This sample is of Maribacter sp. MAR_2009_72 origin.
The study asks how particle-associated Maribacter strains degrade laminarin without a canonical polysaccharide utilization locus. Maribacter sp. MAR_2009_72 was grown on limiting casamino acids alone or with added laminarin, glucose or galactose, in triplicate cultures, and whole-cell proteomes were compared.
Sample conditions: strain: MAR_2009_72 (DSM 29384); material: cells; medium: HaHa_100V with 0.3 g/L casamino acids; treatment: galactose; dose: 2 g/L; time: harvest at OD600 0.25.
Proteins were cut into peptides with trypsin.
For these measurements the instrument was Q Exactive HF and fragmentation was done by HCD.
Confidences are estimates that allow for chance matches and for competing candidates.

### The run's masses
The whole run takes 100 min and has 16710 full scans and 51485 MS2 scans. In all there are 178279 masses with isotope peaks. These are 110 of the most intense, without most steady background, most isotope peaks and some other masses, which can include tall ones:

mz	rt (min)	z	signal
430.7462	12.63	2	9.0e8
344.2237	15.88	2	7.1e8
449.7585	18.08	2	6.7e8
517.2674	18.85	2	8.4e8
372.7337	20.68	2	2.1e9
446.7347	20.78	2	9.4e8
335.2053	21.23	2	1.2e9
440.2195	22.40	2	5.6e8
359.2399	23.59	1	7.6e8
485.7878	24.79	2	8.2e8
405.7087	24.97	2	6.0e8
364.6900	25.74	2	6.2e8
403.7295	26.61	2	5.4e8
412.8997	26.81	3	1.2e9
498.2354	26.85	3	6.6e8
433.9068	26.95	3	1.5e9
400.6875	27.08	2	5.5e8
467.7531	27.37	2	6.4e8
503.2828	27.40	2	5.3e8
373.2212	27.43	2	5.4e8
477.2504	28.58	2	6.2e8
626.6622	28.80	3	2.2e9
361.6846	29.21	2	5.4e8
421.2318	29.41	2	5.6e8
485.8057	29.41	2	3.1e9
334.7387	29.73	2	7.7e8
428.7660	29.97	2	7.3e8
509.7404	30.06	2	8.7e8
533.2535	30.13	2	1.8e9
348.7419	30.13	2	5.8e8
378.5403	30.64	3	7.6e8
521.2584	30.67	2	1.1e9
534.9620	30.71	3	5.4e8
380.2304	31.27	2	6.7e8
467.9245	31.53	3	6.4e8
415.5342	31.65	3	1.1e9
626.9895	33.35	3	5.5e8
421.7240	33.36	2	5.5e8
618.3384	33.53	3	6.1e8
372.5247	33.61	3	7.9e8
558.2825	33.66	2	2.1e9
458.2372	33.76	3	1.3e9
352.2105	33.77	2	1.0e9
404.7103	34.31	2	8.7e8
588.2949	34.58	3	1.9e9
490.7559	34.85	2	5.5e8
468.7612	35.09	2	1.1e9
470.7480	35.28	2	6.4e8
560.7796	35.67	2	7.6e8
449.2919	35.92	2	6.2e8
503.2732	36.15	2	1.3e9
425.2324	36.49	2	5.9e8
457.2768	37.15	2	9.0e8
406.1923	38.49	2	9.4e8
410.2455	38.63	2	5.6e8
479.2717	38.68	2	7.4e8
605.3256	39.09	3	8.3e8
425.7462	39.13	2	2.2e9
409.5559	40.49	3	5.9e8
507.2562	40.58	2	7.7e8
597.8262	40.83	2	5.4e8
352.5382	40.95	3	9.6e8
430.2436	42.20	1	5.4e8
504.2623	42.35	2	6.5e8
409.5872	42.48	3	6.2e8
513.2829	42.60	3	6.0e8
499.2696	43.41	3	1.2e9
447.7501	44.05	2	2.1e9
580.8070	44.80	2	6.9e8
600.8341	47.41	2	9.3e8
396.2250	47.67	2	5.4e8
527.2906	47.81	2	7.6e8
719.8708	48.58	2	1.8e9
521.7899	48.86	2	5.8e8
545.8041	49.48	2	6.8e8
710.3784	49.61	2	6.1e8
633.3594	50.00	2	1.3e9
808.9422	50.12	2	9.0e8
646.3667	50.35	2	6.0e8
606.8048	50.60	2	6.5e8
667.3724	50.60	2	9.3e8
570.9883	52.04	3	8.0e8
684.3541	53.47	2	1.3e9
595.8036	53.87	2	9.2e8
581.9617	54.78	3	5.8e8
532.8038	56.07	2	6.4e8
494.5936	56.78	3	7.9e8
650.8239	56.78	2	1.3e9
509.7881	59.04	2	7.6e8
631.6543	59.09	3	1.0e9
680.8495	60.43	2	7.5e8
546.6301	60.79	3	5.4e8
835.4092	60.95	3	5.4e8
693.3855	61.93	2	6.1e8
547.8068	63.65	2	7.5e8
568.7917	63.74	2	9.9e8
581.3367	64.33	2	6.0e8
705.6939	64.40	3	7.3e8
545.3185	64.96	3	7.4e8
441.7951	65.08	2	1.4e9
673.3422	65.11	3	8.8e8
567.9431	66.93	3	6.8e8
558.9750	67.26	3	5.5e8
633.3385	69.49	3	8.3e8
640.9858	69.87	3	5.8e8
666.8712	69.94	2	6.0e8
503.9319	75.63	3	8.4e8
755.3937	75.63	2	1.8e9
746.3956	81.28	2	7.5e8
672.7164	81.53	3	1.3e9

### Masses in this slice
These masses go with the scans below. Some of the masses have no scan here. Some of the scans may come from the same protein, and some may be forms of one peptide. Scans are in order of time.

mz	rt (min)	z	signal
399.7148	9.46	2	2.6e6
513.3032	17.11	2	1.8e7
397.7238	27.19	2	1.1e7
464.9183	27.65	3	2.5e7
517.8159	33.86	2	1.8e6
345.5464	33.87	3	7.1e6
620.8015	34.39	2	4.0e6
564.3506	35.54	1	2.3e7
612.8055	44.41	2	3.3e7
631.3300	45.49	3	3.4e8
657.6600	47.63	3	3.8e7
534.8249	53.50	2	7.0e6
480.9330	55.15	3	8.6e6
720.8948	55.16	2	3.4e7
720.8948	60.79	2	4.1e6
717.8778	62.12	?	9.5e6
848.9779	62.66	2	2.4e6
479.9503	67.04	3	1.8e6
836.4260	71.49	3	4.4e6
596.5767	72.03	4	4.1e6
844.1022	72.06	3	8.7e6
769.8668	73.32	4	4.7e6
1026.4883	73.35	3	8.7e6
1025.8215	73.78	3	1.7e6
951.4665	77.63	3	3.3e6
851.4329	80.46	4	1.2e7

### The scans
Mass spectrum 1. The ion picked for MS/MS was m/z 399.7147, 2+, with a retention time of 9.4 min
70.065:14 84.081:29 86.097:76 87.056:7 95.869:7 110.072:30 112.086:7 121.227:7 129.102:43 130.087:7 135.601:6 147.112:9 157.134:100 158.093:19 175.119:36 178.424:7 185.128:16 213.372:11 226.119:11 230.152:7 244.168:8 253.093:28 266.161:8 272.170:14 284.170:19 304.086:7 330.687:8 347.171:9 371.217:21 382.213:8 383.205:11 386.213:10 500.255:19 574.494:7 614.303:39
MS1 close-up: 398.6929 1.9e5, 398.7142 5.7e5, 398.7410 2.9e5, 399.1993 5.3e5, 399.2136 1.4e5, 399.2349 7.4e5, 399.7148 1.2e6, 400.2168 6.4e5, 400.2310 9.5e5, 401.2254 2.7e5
Assigned peaks:
imm(P) 70.07
imm(L/I) 86.10
imm(N) 87.06
imm(R-NH3) 112.09
a2 157.13
y1-NH3 158.09
y1 175.12
b2 185.13
y2 272.17
y3 386.21
y4 500.26
y5 614.30
Leading candidate: ALNNNPR
Certainty: very strong

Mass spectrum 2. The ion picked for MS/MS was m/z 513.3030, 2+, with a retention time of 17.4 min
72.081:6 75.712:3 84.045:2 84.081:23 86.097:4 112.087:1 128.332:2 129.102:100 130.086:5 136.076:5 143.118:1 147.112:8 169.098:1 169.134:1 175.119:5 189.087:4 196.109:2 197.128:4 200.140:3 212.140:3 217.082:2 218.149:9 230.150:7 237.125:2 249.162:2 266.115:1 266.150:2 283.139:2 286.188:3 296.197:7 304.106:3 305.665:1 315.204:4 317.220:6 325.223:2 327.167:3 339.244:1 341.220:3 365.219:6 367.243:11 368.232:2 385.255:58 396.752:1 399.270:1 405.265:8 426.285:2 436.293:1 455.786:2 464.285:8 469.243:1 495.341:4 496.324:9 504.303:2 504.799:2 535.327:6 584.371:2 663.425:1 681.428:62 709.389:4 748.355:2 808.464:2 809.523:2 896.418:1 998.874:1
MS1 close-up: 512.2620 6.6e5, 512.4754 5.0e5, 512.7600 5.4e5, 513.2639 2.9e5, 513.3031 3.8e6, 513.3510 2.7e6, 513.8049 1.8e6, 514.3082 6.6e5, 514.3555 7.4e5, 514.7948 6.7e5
Assigned peaks:
imm(V) 72.08
imm(K-NH3) 84.08
y1-H2O 129.10
y1-NH3 130.09
y1 147.11
a2 189.09
y2-H2O 200.14
b2 217.08
y2 218.15
int(PAP) 266.15
int(PVV) 296.20
b6++ 305.67
y3 317.22
b3-H2O 327.17
y7++ 341.22
int(PAPV) 365.22
y8-NH3++ 396.75
y8++ 405.27
y9++ 455.79
int(PAPVV) 464.29
precursor-H2O++ 504.30
precursor-NH3++ 504.80
int(PAPVVA) 535.33
y6 584.37
y7 681.43
b7 709.39
b8 808.46
y8 809.52
Leading candidate: DTKPAPVVAK
Certainty: very strong

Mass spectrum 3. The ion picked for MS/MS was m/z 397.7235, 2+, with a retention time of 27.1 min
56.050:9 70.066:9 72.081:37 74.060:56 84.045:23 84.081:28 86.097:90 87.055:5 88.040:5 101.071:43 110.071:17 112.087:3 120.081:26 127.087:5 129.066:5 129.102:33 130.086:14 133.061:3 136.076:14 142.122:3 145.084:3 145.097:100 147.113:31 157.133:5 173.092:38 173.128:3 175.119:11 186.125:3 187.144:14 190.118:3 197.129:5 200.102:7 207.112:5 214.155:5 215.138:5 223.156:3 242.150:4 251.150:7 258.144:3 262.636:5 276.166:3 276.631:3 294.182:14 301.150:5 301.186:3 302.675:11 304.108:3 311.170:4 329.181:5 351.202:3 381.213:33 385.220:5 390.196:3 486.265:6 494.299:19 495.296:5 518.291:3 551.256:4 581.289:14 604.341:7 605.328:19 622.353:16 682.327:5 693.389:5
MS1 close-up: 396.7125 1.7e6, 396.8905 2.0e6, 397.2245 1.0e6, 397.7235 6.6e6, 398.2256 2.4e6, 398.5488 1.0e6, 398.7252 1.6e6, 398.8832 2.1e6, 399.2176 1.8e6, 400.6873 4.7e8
Assigned peaks:
a1 74.06
imm(Q-NH3) 84.05
imm(K-NH3) 84.08
imm(L/I) 86.10
imm(Q) 101.07
imm(F) 120.08
y1-H2O 129.10
y1-NH3 130.09
a2 145.10
y1 147.11
b2 173.09
int(AQ) 200.10
int(QI-CO) 214.16
int(QI) 242.15
y2 294.18
b3 301.15
y5-H2O++ 302.68
int(QIS-H2O) 311.17
int(QIS) 329.18
y3 381.21
y4 494.30
y5-H2O 604.34
y5-NH3 605.33
y5 622.35
y6 693.39
Leading candidate: TAQISFK
Certainty: very strong

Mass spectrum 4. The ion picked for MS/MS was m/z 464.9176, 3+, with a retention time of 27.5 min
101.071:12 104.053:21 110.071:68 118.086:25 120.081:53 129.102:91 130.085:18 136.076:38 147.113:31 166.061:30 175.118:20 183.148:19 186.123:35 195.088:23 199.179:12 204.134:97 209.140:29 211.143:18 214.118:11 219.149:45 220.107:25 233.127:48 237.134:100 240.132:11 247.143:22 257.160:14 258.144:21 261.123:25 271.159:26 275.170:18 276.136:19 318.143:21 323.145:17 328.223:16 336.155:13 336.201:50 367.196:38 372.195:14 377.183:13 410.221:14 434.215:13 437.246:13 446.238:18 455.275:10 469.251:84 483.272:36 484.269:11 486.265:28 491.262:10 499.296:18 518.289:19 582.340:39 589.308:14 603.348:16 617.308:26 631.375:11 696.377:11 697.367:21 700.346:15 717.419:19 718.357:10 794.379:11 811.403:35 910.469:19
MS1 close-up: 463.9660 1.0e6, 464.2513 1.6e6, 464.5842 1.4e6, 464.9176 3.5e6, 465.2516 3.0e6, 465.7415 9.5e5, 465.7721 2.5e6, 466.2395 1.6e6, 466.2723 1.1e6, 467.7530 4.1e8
Assigned peaks:
imm(Q) 101.07
imm(H) 110.07
imm(F) 120.08
y1-H2O 129.10
y1-NH3 130.09
y1 147.11
a2 209.14
b2 237.13
y2-H2O 257.16
y2-NH3 258.14
y2 275.17
int(GHQ) 323.15
b3 336.20
a4 455.28
y4 469.25
b4 483.27
b9++ 491.26
b5 582.34
y6 696.38
b6 697.37
b7-NH3 794.38
b7 811.40
y8 910.47
Leading candidate: VHVFVDNIGHQK
Certainty: very strong

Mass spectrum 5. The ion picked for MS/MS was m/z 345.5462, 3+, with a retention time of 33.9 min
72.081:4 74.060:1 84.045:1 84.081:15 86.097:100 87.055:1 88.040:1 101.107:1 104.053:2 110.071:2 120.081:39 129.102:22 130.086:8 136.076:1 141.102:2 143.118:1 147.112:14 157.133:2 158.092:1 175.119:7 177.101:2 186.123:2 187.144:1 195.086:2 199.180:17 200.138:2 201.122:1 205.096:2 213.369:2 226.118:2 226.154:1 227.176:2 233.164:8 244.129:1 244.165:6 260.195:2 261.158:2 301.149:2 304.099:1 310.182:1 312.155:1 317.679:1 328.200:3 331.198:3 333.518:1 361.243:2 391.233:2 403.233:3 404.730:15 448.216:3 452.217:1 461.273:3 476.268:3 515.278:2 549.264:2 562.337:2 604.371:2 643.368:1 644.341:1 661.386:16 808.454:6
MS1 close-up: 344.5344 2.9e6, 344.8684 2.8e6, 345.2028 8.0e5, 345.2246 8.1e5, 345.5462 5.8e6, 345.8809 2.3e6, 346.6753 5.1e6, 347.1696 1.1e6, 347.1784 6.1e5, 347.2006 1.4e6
Assigned peaks:
y1++ 74.06
imm(K-NH3) 84.08
imm(L/I) 86.10
imm(D) 88.04
imm(K) 101.11
imm(F) 120.08
y1-H2O 129.10
y1-NH3 130.09
y1 147.11
int(FG-CO) 177.10
int(GK) 186.12
a2 199.18
int(FG) 205.10
b2 227.18
int(IF-CO) 233.16
int(KD) 244.13
y2 260.20
int(IF) 261.16
int(GKD) 301.15
y6++ 331.20
y3 361.24
y7++ 404.73
int(FGKD) 448.22
y8++ 461.27
y4 476.27
y5 604.37
y6-H2O 643.37
y6 661.39
y7 808.45
Leading candidate: IIFGKDTIK
Certainty: very strong

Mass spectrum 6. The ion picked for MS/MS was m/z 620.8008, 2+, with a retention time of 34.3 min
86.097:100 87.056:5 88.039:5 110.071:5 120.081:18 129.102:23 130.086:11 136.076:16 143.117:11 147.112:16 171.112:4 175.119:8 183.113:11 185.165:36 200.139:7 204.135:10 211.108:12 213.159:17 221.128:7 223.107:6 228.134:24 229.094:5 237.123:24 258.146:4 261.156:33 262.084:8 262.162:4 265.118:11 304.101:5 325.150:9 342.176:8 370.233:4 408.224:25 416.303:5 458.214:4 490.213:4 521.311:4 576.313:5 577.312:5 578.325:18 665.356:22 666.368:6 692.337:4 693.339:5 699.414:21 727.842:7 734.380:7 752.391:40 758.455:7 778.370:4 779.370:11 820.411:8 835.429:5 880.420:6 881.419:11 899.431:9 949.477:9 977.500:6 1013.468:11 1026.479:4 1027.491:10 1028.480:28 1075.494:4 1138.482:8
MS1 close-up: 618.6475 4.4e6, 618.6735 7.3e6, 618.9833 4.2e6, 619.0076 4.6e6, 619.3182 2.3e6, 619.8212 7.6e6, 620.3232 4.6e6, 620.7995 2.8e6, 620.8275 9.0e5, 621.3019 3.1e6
Assigned peaks:
imm(L/I) 86.10
imm(N) 87.06
imm(F) 120.08
y1-H2O 129.10
y1-NH3 130.09
int(GL-CO) 143.12
y1 147.11
int(GL) 171.11
a2 200.14
y2 204.14
b2-NH3 211.11
b2 228.13
int(NN) 229.09
int(SGL) 258.15
y3 261.16
int(NM(ox)) 262.08
b3-NH3 325.15
b3 342.18
y4 408.22
y5 521.31
y6 578.33
y7 665.36
y8-H2O 734.38
y8 752.39
y9-CH4SO 835.43
y9-H2O 881.42
y9 899.43
y10-CH4SO 949.48
y10 1013.47
Leading candidate: LNNM(ox)SSGLFGGK
Certainty: very strong

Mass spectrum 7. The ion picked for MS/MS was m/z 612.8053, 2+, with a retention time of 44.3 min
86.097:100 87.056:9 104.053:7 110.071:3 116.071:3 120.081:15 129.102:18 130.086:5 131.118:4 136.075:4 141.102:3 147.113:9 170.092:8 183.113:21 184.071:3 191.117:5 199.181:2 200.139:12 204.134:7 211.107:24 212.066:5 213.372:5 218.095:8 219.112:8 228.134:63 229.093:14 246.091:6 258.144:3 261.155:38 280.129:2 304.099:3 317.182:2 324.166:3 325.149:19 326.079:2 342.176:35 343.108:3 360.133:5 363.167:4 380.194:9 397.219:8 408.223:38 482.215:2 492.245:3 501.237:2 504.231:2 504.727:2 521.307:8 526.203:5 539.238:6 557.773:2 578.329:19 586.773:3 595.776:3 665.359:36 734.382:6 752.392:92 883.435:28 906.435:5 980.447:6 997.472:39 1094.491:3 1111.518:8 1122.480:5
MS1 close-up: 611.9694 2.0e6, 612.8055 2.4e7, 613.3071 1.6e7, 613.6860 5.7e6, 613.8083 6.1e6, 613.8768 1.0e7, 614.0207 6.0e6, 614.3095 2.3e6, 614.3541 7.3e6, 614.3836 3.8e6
Against scan 6, this peptide measures about 15.99 Da lighter. Shared peaks include that scan's y1, y2, y3, y4, y5, y6, y7 and y8. Shifted by that mass: scan 6's y9 to 883.44, y10 to 997.47.
Assigned peaks:
imm(L/I) 86.10
imm(N) 87.06
imm(M) 104.05
imm(F) 120.08
y1-H2O 129.10
y1-NH3 130.09
y1 147.11
a2 200.14
y2 204.13
b2-NH3 211.11
int(NM-CO) 218.10
b2 228.13
int(NN) 229.09
int(NM) 246.09
int(SGL) 258.14
y3 261.16
b3-H2O 324.17
b3-NH3 325.15
b3 342.18
int(NNM) 360.13
y4 408.22
y5 521.31
y6 578.33
y7 665.36
y8-H2O 734.38
y8 752.39
y9 883.44
y10-NH3 980.45
y10 997.47
y11-NH3 1094.49
y11 1111.52
Leading candidate: LNNMSSGLFGGK
Certainty: very strong

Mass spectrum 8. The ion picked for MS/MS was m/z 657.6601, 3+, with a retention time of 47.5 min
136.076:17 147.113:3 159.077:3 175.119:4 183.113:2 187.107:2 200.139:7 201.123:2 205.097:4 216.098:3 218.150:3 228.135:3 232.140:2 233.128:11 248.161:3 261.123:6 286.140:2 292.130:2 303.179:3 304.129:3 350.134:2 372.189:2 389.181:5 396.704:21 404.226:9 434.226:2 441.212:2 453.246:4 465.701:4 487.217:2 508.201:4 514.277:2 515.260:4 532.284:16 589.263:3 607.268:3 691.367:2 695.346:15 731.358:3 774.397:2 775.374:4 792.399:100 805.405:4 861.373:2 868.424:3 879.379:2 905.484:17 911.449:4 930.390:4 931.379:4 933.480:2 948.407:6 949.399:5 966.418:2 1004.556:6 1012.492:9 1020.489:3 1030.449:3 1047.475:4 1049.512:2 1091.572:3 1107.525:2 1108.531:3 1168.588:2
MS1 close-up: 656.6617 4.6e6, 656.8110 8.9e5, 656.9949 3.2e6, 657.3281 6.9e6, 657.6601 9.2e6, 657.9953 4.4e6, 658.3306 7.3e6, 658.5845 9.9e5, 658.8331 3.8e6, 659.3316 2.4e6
Assigned peaks: no assignments
Leading candidate: unassigned

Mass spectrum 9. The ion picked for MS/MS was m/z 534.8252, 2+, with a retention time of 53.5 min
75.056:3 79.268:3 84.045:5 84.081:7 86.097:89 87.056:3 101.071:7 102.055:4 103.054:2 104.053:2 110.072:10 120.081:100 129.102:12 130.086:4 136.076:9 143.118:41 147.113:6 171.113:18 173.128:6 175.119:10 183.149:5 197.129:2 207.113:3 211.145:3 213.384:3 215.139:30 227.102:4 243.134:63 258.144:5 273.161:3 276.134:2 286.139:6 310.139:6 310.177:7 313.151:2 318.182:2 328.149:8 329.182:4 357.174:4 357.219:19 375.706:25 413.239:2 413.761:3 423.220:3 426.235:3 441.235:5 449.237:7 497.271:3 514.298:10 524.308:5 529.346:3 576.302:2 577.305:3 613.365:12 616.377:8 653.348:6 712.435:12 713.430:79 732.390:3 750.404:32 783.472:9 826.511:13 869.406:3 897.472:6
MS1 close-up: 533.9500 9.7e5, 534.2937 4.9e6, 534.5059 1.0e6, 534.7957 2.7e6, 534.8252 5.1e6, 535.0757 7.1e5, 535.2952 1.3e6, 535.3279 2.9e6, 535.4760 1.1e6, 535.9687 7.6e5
Assigned peaks:
imm(E-H2O) 84.05
imm(L/I) 86.10
imm(Q) 101.07
imm(E) 102.06
y1 175.12
int(IP-CO) 183.15
int(IP) 211.15
a2 215.14
b2 243.13
int(PSQ) 313.15
int(SQI) 329.18
y6++ 357.22
y7++ 413.76
int(IPSQ) 426.24
y4 529.35
y5 616.38
y6 713.43
y7 826.51
Leading candidate: LEIPSQILR
Certainty: very strong

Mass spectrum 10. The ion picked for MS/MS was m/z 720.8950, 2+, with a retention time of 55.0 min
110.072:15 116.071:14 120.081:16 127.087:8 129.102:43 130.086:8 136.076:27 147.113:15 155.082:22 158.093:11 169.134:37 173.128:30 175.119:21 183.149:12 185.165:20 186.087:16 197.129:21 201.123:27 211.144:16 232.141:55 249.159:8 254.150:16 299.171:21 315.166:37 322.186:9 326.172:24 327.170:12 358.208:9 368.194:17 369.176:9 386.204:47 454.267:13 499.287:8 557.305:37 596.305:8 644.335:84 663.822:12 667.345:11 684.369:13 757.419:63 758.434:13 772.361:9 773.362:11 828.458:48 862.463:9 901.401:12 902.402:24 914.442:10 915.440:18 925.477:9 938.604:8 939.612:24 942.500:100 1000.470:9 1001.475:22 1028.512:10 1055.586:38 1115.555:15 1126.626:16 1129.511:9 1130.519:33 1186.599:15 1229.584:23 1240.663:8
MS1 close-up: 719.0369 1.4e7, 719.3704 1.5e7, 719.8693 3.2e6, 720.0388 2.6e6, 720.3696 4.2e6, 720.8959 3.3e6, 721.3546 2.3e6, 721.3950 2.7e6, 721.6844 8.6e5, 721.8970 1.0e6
Assigned peaks:
y1-NH3 158.09
a2 173.13
y1 175.12
int(NA) 186.09
b2 201.12
y2 232.14
int(LNA) 299.17
b3 315.17
int(PID) 326.17
a4 358.21
b4-H2O 368.19
b4-NH3 369.18
b4 386.20
b5 499.29
y5 557.31
b6-NH3 596.31
y6 644.34
b7-NH3 667.35
b7 684.37
y7 757.42
y8 828.46
y9-NH3 925.48
y9 942.50
y10 1055.59
y11 1126.63
y12 1240.66
Leading candidate: SLNALNAISPIDGR
Certainty: very strong
Probable co-eluting peptide: IPVEVEYASEFR [z=2] - b2 211.14, y2 322.19, y6 772.36, y7 901.40, y8 1000.47, y9 1129.51

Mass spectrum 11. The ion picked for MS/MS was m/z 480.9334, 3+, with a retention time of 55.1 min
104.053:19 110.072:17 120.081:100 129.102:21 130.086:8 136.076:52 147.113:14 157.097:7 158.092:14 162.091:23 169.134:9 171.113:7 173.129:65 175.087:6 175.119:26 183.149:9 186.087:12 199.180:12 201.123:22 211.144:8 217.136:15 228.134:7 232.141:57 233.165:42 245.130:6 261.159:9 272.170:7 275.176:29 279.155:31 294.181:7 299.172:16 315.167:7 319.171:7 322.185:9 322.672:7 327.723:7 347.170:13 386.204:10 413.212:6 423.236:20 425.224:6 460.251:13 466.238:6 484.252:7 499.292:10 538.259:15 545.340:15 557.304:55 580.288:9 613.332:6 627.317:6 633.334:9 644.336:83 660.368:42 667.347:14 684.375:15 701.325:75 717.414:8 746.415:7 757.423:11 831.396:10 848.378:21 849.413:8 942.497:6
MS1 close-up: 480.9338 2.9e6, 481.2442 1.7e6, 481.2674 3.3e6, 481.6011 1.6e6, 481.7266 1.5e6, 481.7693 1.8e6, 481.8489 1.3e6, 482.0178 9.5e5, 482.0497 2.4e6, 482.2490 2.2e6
The same neutral mass as scan 10, at another charge and at about the same time. Shared peaks include scan 10's b4, b5, y1, y2, y5, y6, y7 and y9.
Assigned peaks:
y1-NH3 158.09
a2 173.13
y1 175.12
b2 201.12
y2 232.14
y5++ 279.16
int(LNA) 299.17
b3 315.17
y6++ 322.67
y3 347.17
b4 386.20
int(NALN) 413.21
y4 460.25
b5 499.29
y5 557.30
b6 613.33
y6 644.34
b7-NH3 667.35
y7 757.42
y9 942.50
Leading candidate: SLNALNAISPIDGR
Certainty: very strong

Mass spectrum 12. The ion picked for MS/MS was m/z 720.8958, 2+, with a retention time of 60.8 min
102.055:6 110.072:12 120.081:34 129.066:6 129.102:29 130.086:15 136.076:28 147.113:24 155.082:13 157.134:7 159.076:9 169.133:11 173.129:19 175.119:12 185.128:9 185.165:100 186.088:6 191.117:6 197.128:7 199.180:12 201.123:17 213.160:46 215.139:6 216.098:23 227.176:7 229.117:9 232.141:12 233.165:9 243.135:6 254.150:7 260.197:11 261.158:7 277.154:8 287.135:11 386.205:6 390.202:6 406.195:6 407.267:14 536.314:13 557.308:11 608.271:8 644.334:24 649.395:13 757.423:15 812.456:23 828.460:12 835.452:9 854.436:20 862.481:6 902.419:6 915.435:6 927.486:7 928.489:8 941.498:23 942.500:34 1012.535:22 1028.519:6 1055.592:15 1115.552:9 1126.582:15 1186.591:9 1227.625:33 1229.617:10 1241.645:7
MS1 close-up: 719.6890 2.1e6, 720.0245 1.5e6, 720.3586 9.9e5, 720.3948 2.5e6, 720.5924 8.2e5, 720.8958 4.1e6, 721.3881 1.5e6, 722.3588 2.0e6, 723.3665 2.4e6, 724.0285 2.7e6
Same neutral mass as scan 11, in a different charge state, but 6 min later. Recurring here: scan 11's b2, b4, y1, y2, y5, y6, y7 and y9.
Assigned peaks:
a2 173.13
y1 175.12
b2 201.12
y2 232.14
b4 386.21
y5 557.31
y6 644.33
y7 757.42
y8 828.46
y9 942.50
y10 1055.59
Leading candidate: SLNALNAISPIDGR
Certainty: very strong

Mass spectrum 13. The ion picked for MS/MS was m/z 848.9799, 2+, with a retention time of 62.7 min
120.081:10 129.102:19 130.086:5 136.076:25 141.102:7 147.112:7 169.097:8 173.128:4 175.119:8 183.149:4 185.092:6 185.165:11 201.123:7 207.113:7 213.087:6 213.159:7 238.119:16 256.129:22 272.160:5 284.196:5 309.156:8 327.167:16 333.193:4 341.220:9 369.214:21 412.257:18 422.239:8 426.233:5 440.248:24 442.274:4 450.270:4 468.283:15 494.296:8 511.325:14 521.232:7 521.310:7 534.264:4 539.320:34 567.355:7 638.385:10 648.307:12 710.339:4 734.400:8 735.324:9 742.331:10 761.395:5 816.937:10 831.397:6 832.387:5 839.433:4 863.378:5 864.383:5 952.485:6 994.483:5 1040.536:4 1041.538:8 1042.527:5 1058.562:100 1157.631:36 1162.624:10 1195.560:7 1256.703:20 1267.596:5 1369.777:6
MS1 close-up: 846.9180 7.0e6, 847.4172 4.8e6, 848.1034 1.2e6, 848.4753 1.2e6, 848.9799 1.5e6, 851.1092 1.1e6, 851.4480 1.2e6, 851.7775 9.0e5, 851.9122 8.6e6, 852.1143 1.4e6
Assigned peaks:
y1-H2O 129.10
y1-NH3 130.09
a2 141.10
y1 147.11
b2 169.10
int(IS-CO) 173.13
int(PS) 185.09
int(LV-CO) 185.17
int(IS) 201.12
int(LV) 213.16
b3-H2O 238.12
b3 256.13
int(SAL) 272.16
int(ALV) 284.20
b4-H2O 309.16
b4 327.17
y2 333.19
int(PSAL) 369.21
a5 412.26
b5-H2O 422.24
b5 440.25
int(PSALV) 468.28
a6 511.33
b6-H2O 521.31
y4 534.26
b6 539.32
b7 638.39
y5 648.31
y6 761.40
y7-NH3 831.40
y9-NH3 1041.54
y9 1058.56
y10 1157.63
y11 1256.70
y12 1369.78
Leading candidate: APSALVVPISINNSWK as its M+1 isotope
Certainty: very strong

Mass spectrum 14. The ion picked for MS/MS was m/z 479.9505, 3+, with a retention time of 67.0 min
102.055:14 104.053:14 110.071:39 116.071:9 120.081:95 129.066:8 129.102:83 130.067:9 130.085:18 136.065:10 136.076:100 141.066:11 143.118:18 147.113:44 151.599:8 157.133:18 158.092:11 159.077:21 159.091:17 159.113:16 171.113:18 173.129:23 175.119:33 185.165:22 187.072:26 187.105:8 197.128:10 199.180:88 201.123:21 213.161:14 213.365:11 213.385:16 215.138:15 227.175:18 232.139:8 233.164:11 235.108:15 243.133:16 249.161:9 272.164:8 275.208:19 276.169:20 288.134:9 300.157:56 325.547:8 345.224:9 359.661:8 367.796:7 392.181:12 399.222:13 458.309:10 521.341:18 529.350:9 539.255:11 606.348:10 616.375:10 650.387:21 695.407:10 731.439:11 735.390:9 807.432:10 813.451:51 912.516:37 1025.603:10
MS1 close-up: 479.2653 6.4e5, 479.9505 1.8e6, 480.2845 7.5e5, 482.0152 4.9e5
Assigned peaks:
imm(E) 102.06
imm(F) 120.08
y1-H2O 129.10
y1-NH3 130.09
imm(Y) 136.08
y1 147.11
a2 199.18
b2 227.18
y2 275.21
int(IGE) 300.16
int(VYE) 392.18
int(GEIV) 399.22
y4 521.34
y5 650.39
y6 813.45
y7 912.52
y8 1025.60
Leading candidate: IIGEIVYEVFKK
Certainty: very strong

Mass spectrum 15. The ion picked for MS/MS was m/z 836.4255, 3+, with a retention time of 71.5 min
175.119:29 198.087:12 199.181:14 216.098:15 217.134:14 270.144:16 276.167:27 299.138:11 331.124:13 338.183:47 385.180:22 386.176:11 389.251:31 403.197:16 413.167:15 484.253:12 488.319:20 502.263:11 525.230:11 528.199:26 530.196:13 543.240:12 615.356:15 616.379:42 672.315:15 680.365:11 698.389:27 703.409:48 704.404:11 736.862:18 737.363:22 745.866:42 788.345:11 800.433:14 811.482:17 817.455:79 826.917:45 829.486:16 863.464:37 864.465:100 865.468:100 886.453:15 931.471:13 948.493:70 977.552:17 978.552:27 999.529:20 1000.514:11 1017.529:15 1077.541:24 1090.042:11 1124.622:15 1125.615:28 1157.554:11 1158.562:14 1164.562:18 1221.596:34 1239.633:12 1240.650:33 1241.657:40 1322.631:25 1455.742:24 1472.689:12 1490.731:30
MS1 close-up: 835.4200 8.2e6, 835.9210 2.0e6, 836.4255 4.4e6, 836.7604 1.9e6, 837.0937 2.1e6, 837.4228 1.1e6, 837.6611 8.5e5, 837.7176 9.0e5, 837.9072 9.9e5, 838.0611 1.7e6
Assigned peaks:
y1 175.12
int(SGA-H2O) 198.09
int(SGA) 216.10
int(PAT) 270.14
y2 276.17
y3 389.25
int(PFGT) 403.20
y4 488.32
int(PFGTV) 502.26
int(PATGSE) 543.24
y6 616.38
b7-H2O 672.32
y7 703.41
y15-H2O++ 736.86
y15-H2O++ 13C 737.36
y15++ 745.87
y8-NH3 800.43
y8 817.46
b9-H2O 886.45
y9-NH3 931.47
y9 948.49
b10-H2O 999.53
y10 1077.54
y11 1164.56
y12 1221.60
y13 1322.63
y15 1490.73
Leading candidate: GMPFGTVLTLPATGSEMNSGAVITR
Certainty: very strong

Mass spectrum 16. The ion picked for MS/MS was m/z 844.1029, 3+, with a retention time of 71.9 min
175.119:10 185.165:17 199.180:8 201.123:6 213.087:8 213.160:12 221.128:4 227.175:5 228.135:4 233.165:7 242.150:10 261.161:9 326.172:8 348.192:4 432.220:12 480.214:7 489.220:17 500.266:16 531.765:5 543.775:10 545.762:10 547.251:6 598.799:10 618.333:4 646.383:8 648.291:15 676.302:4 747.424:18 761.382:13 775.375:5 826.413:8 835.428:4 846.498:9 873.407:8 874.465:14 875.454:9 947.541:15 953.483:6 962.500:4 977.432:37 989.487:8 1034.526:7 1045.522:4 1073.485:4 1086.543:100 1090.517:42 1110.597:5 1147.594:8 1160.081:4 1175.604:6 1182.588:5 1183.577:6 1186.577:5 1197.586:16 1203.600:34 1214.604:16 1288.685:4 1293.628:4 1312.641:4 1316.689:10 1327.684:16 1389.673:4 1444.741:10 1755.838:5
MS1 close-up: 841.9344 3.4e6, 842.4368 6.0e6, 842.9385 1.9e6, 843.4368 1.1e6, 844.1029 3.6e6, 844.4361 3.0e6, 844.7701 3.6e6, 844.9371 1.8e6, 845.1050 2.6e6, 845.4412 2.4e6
Assigned peaks:
y1 175.12
int(LI-CO) 199.18
int(PD) 213.09
int(LI) 227.18
int(IQ) 242.15
int(PDI) 326.17
y3 432.22
b8-H2O++ 480.21
b8++ 489.22
y9++ 543.78
b9++ 545.76
y10-H2O++ 598.80
y5 648.29
b5 676.30
y6 761.38
b6 775.38
y7 874.47
b8 977.43
y8 989.49
b9-NH3 1073.49
y9 1086.54
b9 1090.52
a10 1175.60
b10-NH3 1186.58
b10 1203.60
y10 1214.60
a11 1288.69
b11 1316.69
y11 1327.68
b12 1444.74
Leading candidate: QRFDEVSDLIIQPDIITDQER
Certainty: strong

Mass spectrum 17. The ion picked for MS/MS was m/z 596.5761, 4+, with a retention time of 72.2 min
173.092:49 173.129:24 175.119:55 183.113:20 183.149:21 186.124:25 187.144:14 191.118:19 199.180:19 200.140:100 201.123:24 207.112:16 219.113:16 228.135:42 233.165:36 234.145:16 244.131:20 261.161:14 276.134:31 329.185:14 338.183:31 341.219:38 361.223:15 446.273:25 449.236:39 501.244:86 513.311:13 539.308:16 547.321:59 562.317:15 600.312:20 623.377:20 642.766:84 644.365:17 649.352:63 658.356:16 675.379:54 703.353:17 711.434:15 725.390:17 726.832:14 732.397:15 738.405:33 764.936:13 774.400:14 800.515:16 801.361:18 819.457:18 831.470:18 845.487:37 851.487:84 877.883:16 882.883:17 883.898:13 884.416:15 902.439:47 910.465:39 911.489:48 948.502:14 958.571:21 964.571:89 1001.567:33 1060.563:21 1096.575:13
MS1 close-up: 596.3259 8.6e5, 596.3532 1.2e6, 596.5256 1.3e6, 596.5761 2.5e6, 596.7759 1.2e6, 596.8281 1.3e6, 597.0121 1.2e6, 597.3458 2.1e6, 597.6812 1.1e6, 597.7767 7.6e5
Assigned peaks:
b2 173.09
y2 234.15
b3 244.13
y4 449.24
y5 562.32
y6 649.35
b7 658.36
y8 819.46
y16++ 911.49
y9 948.50
Leading candidate: TAAFGIPILHHLYEGISLSQSK as its M+1 isotope
Certainty: strong

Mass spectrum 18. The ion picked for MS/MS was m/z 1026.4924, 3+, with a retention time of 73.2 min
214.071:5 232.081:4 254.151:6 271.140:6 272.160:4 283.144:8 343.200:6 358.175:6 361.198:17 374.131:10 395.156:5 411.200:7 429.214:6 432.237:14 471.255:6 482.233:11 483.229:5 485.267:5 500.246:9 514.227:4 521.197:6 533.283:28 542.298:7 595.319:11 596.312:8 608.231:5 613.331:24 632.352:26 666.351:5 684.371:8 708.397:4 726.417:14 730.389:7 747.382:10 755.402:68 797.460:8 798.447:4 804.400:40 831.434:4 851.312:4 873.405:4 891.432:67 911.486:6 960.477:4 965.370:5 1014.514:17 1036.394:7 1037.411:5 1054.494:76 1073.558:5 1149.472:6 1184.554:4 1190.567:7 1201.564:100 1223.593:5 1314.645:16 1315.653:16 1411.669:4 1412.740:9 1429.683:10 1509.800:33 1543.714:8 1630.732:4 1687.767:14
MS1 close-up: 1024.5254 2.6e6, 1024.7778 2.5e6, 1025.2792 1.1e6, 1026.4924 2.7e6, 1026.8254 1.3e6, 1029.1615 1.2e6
Assigned peaks:
b3-H2O 254.15
int(AAQ) 271.14
b3 272.16
b4 343.20
int(SAAQ) 358.18
y2 361.20
int(GSND) 374.13
y3 432.24
b5 471.26
y4 533.28
b6 542.30
b7-H2O 595.32
b7-NH3 596.31
b7 613.33
y5 632.35
b8-H2O 708.40
b8 726.42
y6 747.38
b9 797.46
y7 804.40
y8 891.43
b10 911.49
y9 1054.49
y10-NH3 1184.55
y10 1201.56
b14-H2O 1223.59
y11 1314.65
y11 13C 1315.65
y12-H2O 1411.67
y12 1429.68
y13 1543.71
y14 1630.73
y15 1687.77
Leading candidate: ISAAQAALANGGESFGSNDIFYSGDVTAWR as its M+2 isotope
Certainty: strong

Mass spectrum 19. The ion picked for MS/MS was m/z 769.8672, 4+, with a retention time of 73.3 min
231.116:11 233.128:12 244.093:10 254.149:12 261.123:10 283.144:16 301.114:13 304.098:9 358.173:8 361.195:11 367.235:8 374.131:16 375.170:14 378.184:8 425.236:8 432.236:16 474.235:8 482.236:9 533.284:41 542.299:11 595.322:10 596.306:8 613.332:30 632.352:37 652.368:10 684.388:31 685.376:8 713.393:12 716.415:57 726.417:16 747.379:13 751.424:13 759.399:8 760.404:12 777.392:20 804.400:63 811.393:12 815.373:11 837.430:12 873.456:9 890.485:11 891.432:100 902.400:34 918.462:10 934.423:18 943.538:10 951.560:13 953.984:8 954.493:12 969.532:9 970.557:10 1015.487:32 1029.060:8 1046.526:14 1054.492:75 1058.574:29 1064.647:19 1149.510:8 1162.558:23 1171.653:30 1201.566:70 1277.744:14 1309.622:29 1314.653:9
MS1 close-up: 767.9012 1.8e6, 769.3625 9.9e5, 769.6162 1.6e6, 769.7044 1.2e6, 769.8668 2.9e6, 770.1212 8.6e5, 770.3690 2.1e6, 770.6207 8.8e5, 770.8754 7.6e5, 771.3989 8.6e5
Assigned peaks:
int(GGE) 244.09
b3-H2O 254.15
int(SAAQ) 358.17
y2 361.20
int(GSND) 374.13
y3 432.24
y4 533.28
b6 542.30
b7-H2O 595.32
b7-NH3 596.31
b7 613.33
y5 632.35
b8 726.42
y6 747.38
y7 804.40
y8 891.43
y9 1054.49
y10 1201.57
y11 1314.65
Leading candidate: ISAAQAALANGGESFGSNDIFYSGDVTAWR as its M+1 isotope
Certainty: moderate
Lower-ranked matches: ISAAQAALAN(deam)GGESFGSNDIFYSGDVTAWR (very weak)
A deamidated peptide is hard to tell from a heavier isotope of the unmodified one.

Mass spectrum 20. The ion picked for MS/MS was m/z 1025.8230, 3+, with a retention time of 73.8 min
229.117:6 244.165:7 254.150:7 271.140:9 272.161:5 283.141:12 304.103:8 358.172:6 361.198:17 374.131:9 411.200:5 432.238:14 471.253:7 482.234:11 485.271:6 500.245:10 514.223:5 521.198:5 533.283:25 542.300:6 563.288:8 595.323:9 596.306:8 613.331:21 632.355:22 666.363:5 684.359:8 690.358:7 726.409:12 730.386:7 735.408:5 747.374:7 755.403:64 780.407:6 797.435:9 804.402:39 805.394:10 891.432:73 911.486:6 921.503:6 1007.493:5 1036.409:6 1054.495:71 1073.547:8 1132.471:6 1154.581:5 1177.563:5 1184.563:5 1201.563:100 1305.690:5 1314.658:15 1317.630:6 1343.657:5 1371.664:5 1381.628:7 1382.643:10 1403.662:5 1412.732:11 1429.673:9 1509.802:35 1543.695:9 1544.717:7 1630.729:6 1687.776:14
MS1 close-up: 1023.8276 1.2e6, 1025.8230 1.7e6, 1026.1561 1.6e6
Assigned peaks:
int(DI) 229.12
a3 244.17
b3-H2O 254.15
int(AAQ) 271.14
b3 272.16
int(SAAQ) 358.17
y2 361.20
int(GSND) 374.13
y3 432.24
b5 471.25
y4 533.28
b6 542.30
b7-H2O 595.32
b7-NH3 596.31
b7 613.33
y5 632.36
b8 726.41
y6 747.37
y7 804.40
y8 891.43
b10 911.49
y9 1054.50
b13 1154.58
y10 1201.56
y11 1314.66
b15-NH3 1371.66
y12 1429.67
y13 1543.70
y14 1630.73
y15 1687.78
Leading candidate: ISAAQAALANGGESFGSNDIFYSGDVTAWR
Certainty: very strong

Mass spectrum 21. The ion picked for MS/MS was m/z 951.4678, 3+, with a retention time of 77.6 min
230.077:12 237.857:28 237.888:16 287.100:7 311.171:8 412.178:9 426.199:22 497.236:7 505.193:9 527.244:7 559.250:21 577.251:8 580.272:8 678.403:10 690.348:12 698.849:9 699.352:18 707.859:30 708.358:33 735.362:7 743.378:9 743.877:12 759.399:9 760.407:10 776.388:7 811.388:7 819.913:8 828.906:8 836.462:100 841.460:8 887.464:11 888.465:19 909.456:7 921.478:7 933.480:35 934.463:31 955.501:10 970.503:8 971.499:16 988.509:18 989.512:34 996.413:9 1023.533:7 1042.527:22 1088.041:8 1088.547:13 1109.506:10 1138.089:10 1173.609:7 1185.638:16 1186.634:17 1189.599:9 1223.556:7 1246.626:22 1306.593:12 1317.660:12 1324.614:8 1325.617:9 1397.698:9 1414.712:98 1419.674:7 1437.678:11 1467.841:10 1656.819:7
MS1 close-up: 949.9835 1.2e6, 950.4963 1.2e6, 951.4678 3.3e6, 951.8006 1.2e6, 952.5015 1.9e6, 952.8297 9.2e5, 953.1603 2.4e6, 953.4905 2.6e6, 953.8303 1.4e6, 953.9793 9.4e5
Assigned peaks:
int(GN(deam)G) 230.08
y5 678.40
y12-H2O++ 698.85
y12-NH3++ 699.35
y12++ 707.86
y12++ 13C 708.36
y6 841.46
y7 955.50
b9 996.41
y8 1042.53
b10 1109.51
y9 1189.60
b11 1223.56
y10 1246.63
b12-H2O 1306.59
y11 1317.66
b12 1324.61
b12 13C 1325.62
y12-NH3 1397.70
y12 1414.71
b13-H2O 1419.67
b13 1437.68
Leading candidate: TAFGN(deam)GHFYINTLPAGFSNYYLLNR as its M+1 isotope
Certainty: strong

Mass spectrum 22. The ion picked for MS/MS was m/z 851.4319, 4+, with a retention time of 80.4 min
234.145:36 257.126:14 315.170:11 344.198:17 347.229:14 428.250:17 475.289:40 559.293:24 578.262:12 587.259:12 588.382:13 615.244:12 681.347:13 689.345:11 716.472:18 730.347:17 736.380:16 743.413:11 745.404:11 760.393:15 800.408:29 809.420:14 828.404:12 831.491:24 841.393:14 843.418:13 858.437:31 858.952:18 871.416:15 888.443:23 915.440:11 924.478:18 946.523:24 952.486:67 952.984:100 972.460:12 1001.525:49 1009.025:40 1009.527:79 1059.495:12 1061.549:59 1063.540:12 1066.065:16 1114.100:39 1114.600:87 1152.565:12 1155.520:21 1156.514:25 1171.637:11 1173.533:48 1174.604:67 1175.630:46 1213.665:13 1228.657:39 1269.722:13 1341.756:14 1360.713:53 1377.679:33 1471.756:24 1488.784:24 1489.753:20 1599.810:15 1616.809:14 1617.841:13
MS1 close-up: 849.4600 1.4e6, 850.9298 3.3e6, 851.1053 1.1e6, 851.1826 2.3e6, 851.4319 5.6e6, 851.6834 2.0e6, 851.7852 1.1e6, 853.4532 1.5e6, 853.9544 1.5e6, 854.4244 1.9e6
Assigned peaks:
y2 234.15
int(VSQ) 315.17
y3 347.23
b4 428.25
y5 475.29
b5 559.29
y6 588.38
y7 716.47
b7 730.35
y13-H2O++ 736.38
y14-H2O++ 800.41
y14++ 809.42
y8 831.49
b8-NH3 841.39
y15++ 858.95
b9 915.44
y16++ 924.48
y9 946.52
y17++ 952.98
b10 972.46
y18++ 1009.53
b11 1059.50
y10 1061.55
y19++ 1066.07
y20++ 1114.60
b12-H2O 1155.52
b12-NH3 1156.51
b12 1173.53
y12 1360.71
y13-H2O 1471.76
y13 1489.75
y14-H2O 1599.81
y14 1617.84
Leading candidate: IVSQMGNQGGSNPLLGMVQQ(deam)WIDDDKIGAISK as its M+2 isotope
Certainty: weak
Lower-ranked matches: IVSQMGNQGGSNPLLGMVQ(deam)QWIDDDKIGAISK as its M+2 isotope (very weak); IVSQMGNQGGSNPLLGMVQQWIDDDKIGAISK as its M+3 isotope (very weak)
A deamidated peptide is hard to tell from a heavier isotope of the unmodified one.

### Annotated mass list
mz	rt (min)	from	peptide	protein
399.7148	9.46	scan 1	ALNNNPR	-
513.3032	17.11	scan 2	DTKPAPVVAK	-
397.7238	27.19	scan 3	TAQISFK	-
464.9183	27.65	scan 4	VHVFVDNIGHQK	-
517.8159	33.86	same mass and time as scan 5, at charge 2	IIFGKDTIK	NADP-dependent alcohol dehydrogenase (A0ABY0UBV3)
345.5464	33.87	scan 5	IIFGKDTIK	NADP-dependent alcohol dehydrogenase (A0ABY0UBV3)
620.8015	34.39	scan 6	LNNM(ox)SSGLFGGK	-
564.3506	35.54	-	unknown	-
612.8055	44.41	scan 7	LNNMSSGLFGGK	-
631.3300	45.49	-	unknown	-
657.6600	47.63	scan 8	unknown	-
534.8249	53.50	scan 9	LEIPSQILR	-
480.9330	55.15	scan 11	SLNALNAISPIDGR	-
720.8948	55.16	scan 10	SLNALNAISPIDGR	-
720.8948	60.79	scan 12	SLNALNAISPIDGR	-
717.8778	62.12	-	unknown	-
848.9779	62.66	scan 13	APSALVVPISINNSWK as its M+1 isotope	-
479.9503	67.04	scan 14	IIGEIVYEVFKK	-
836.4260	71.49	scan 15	GMPFGTVLTLPATGSEMNSGAVITR	NADP-dependent alcohol dehydrogenase (A0ABY0UBV3)
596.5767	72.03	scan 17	TAAFGIPILHHLYEGISLSQSK as its M+1 isotope	-
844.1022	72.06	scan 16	QRFDEVSDLIIQPDIITDQER	-
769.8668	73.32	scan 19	ISAAQAALANGGESFGSNDIFYSGDVTAWR as its M+1 isotope (uncertain)	-
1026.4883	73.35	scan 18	ISAAQAALANGGESFGSNDIFYSGDVTAWR as its M+2 isotope	-
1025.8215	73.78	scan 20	ISAAQAALANGGESFGSNDIFYSGDVTAWR	-
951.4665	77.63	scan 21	TAFGN(deam)GHFYINTLPAGFSNYYLLNR as its M+1 isotope	-
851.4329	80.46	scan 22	IVSQMGNQGGSNPLLGMVQQ(deam)WIDDDKIGAISK as its M+2 isotope (uncertain)	-

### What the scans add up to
- Scans 5 and 15: 2 peptides of NADP-dependent alcohol dehydrogenase (SAMN05192545_1353, A0ABY0UBV3, Maribacter dokdonensis). These scans cover residues 12-20 and 128-152 of its 385 residues.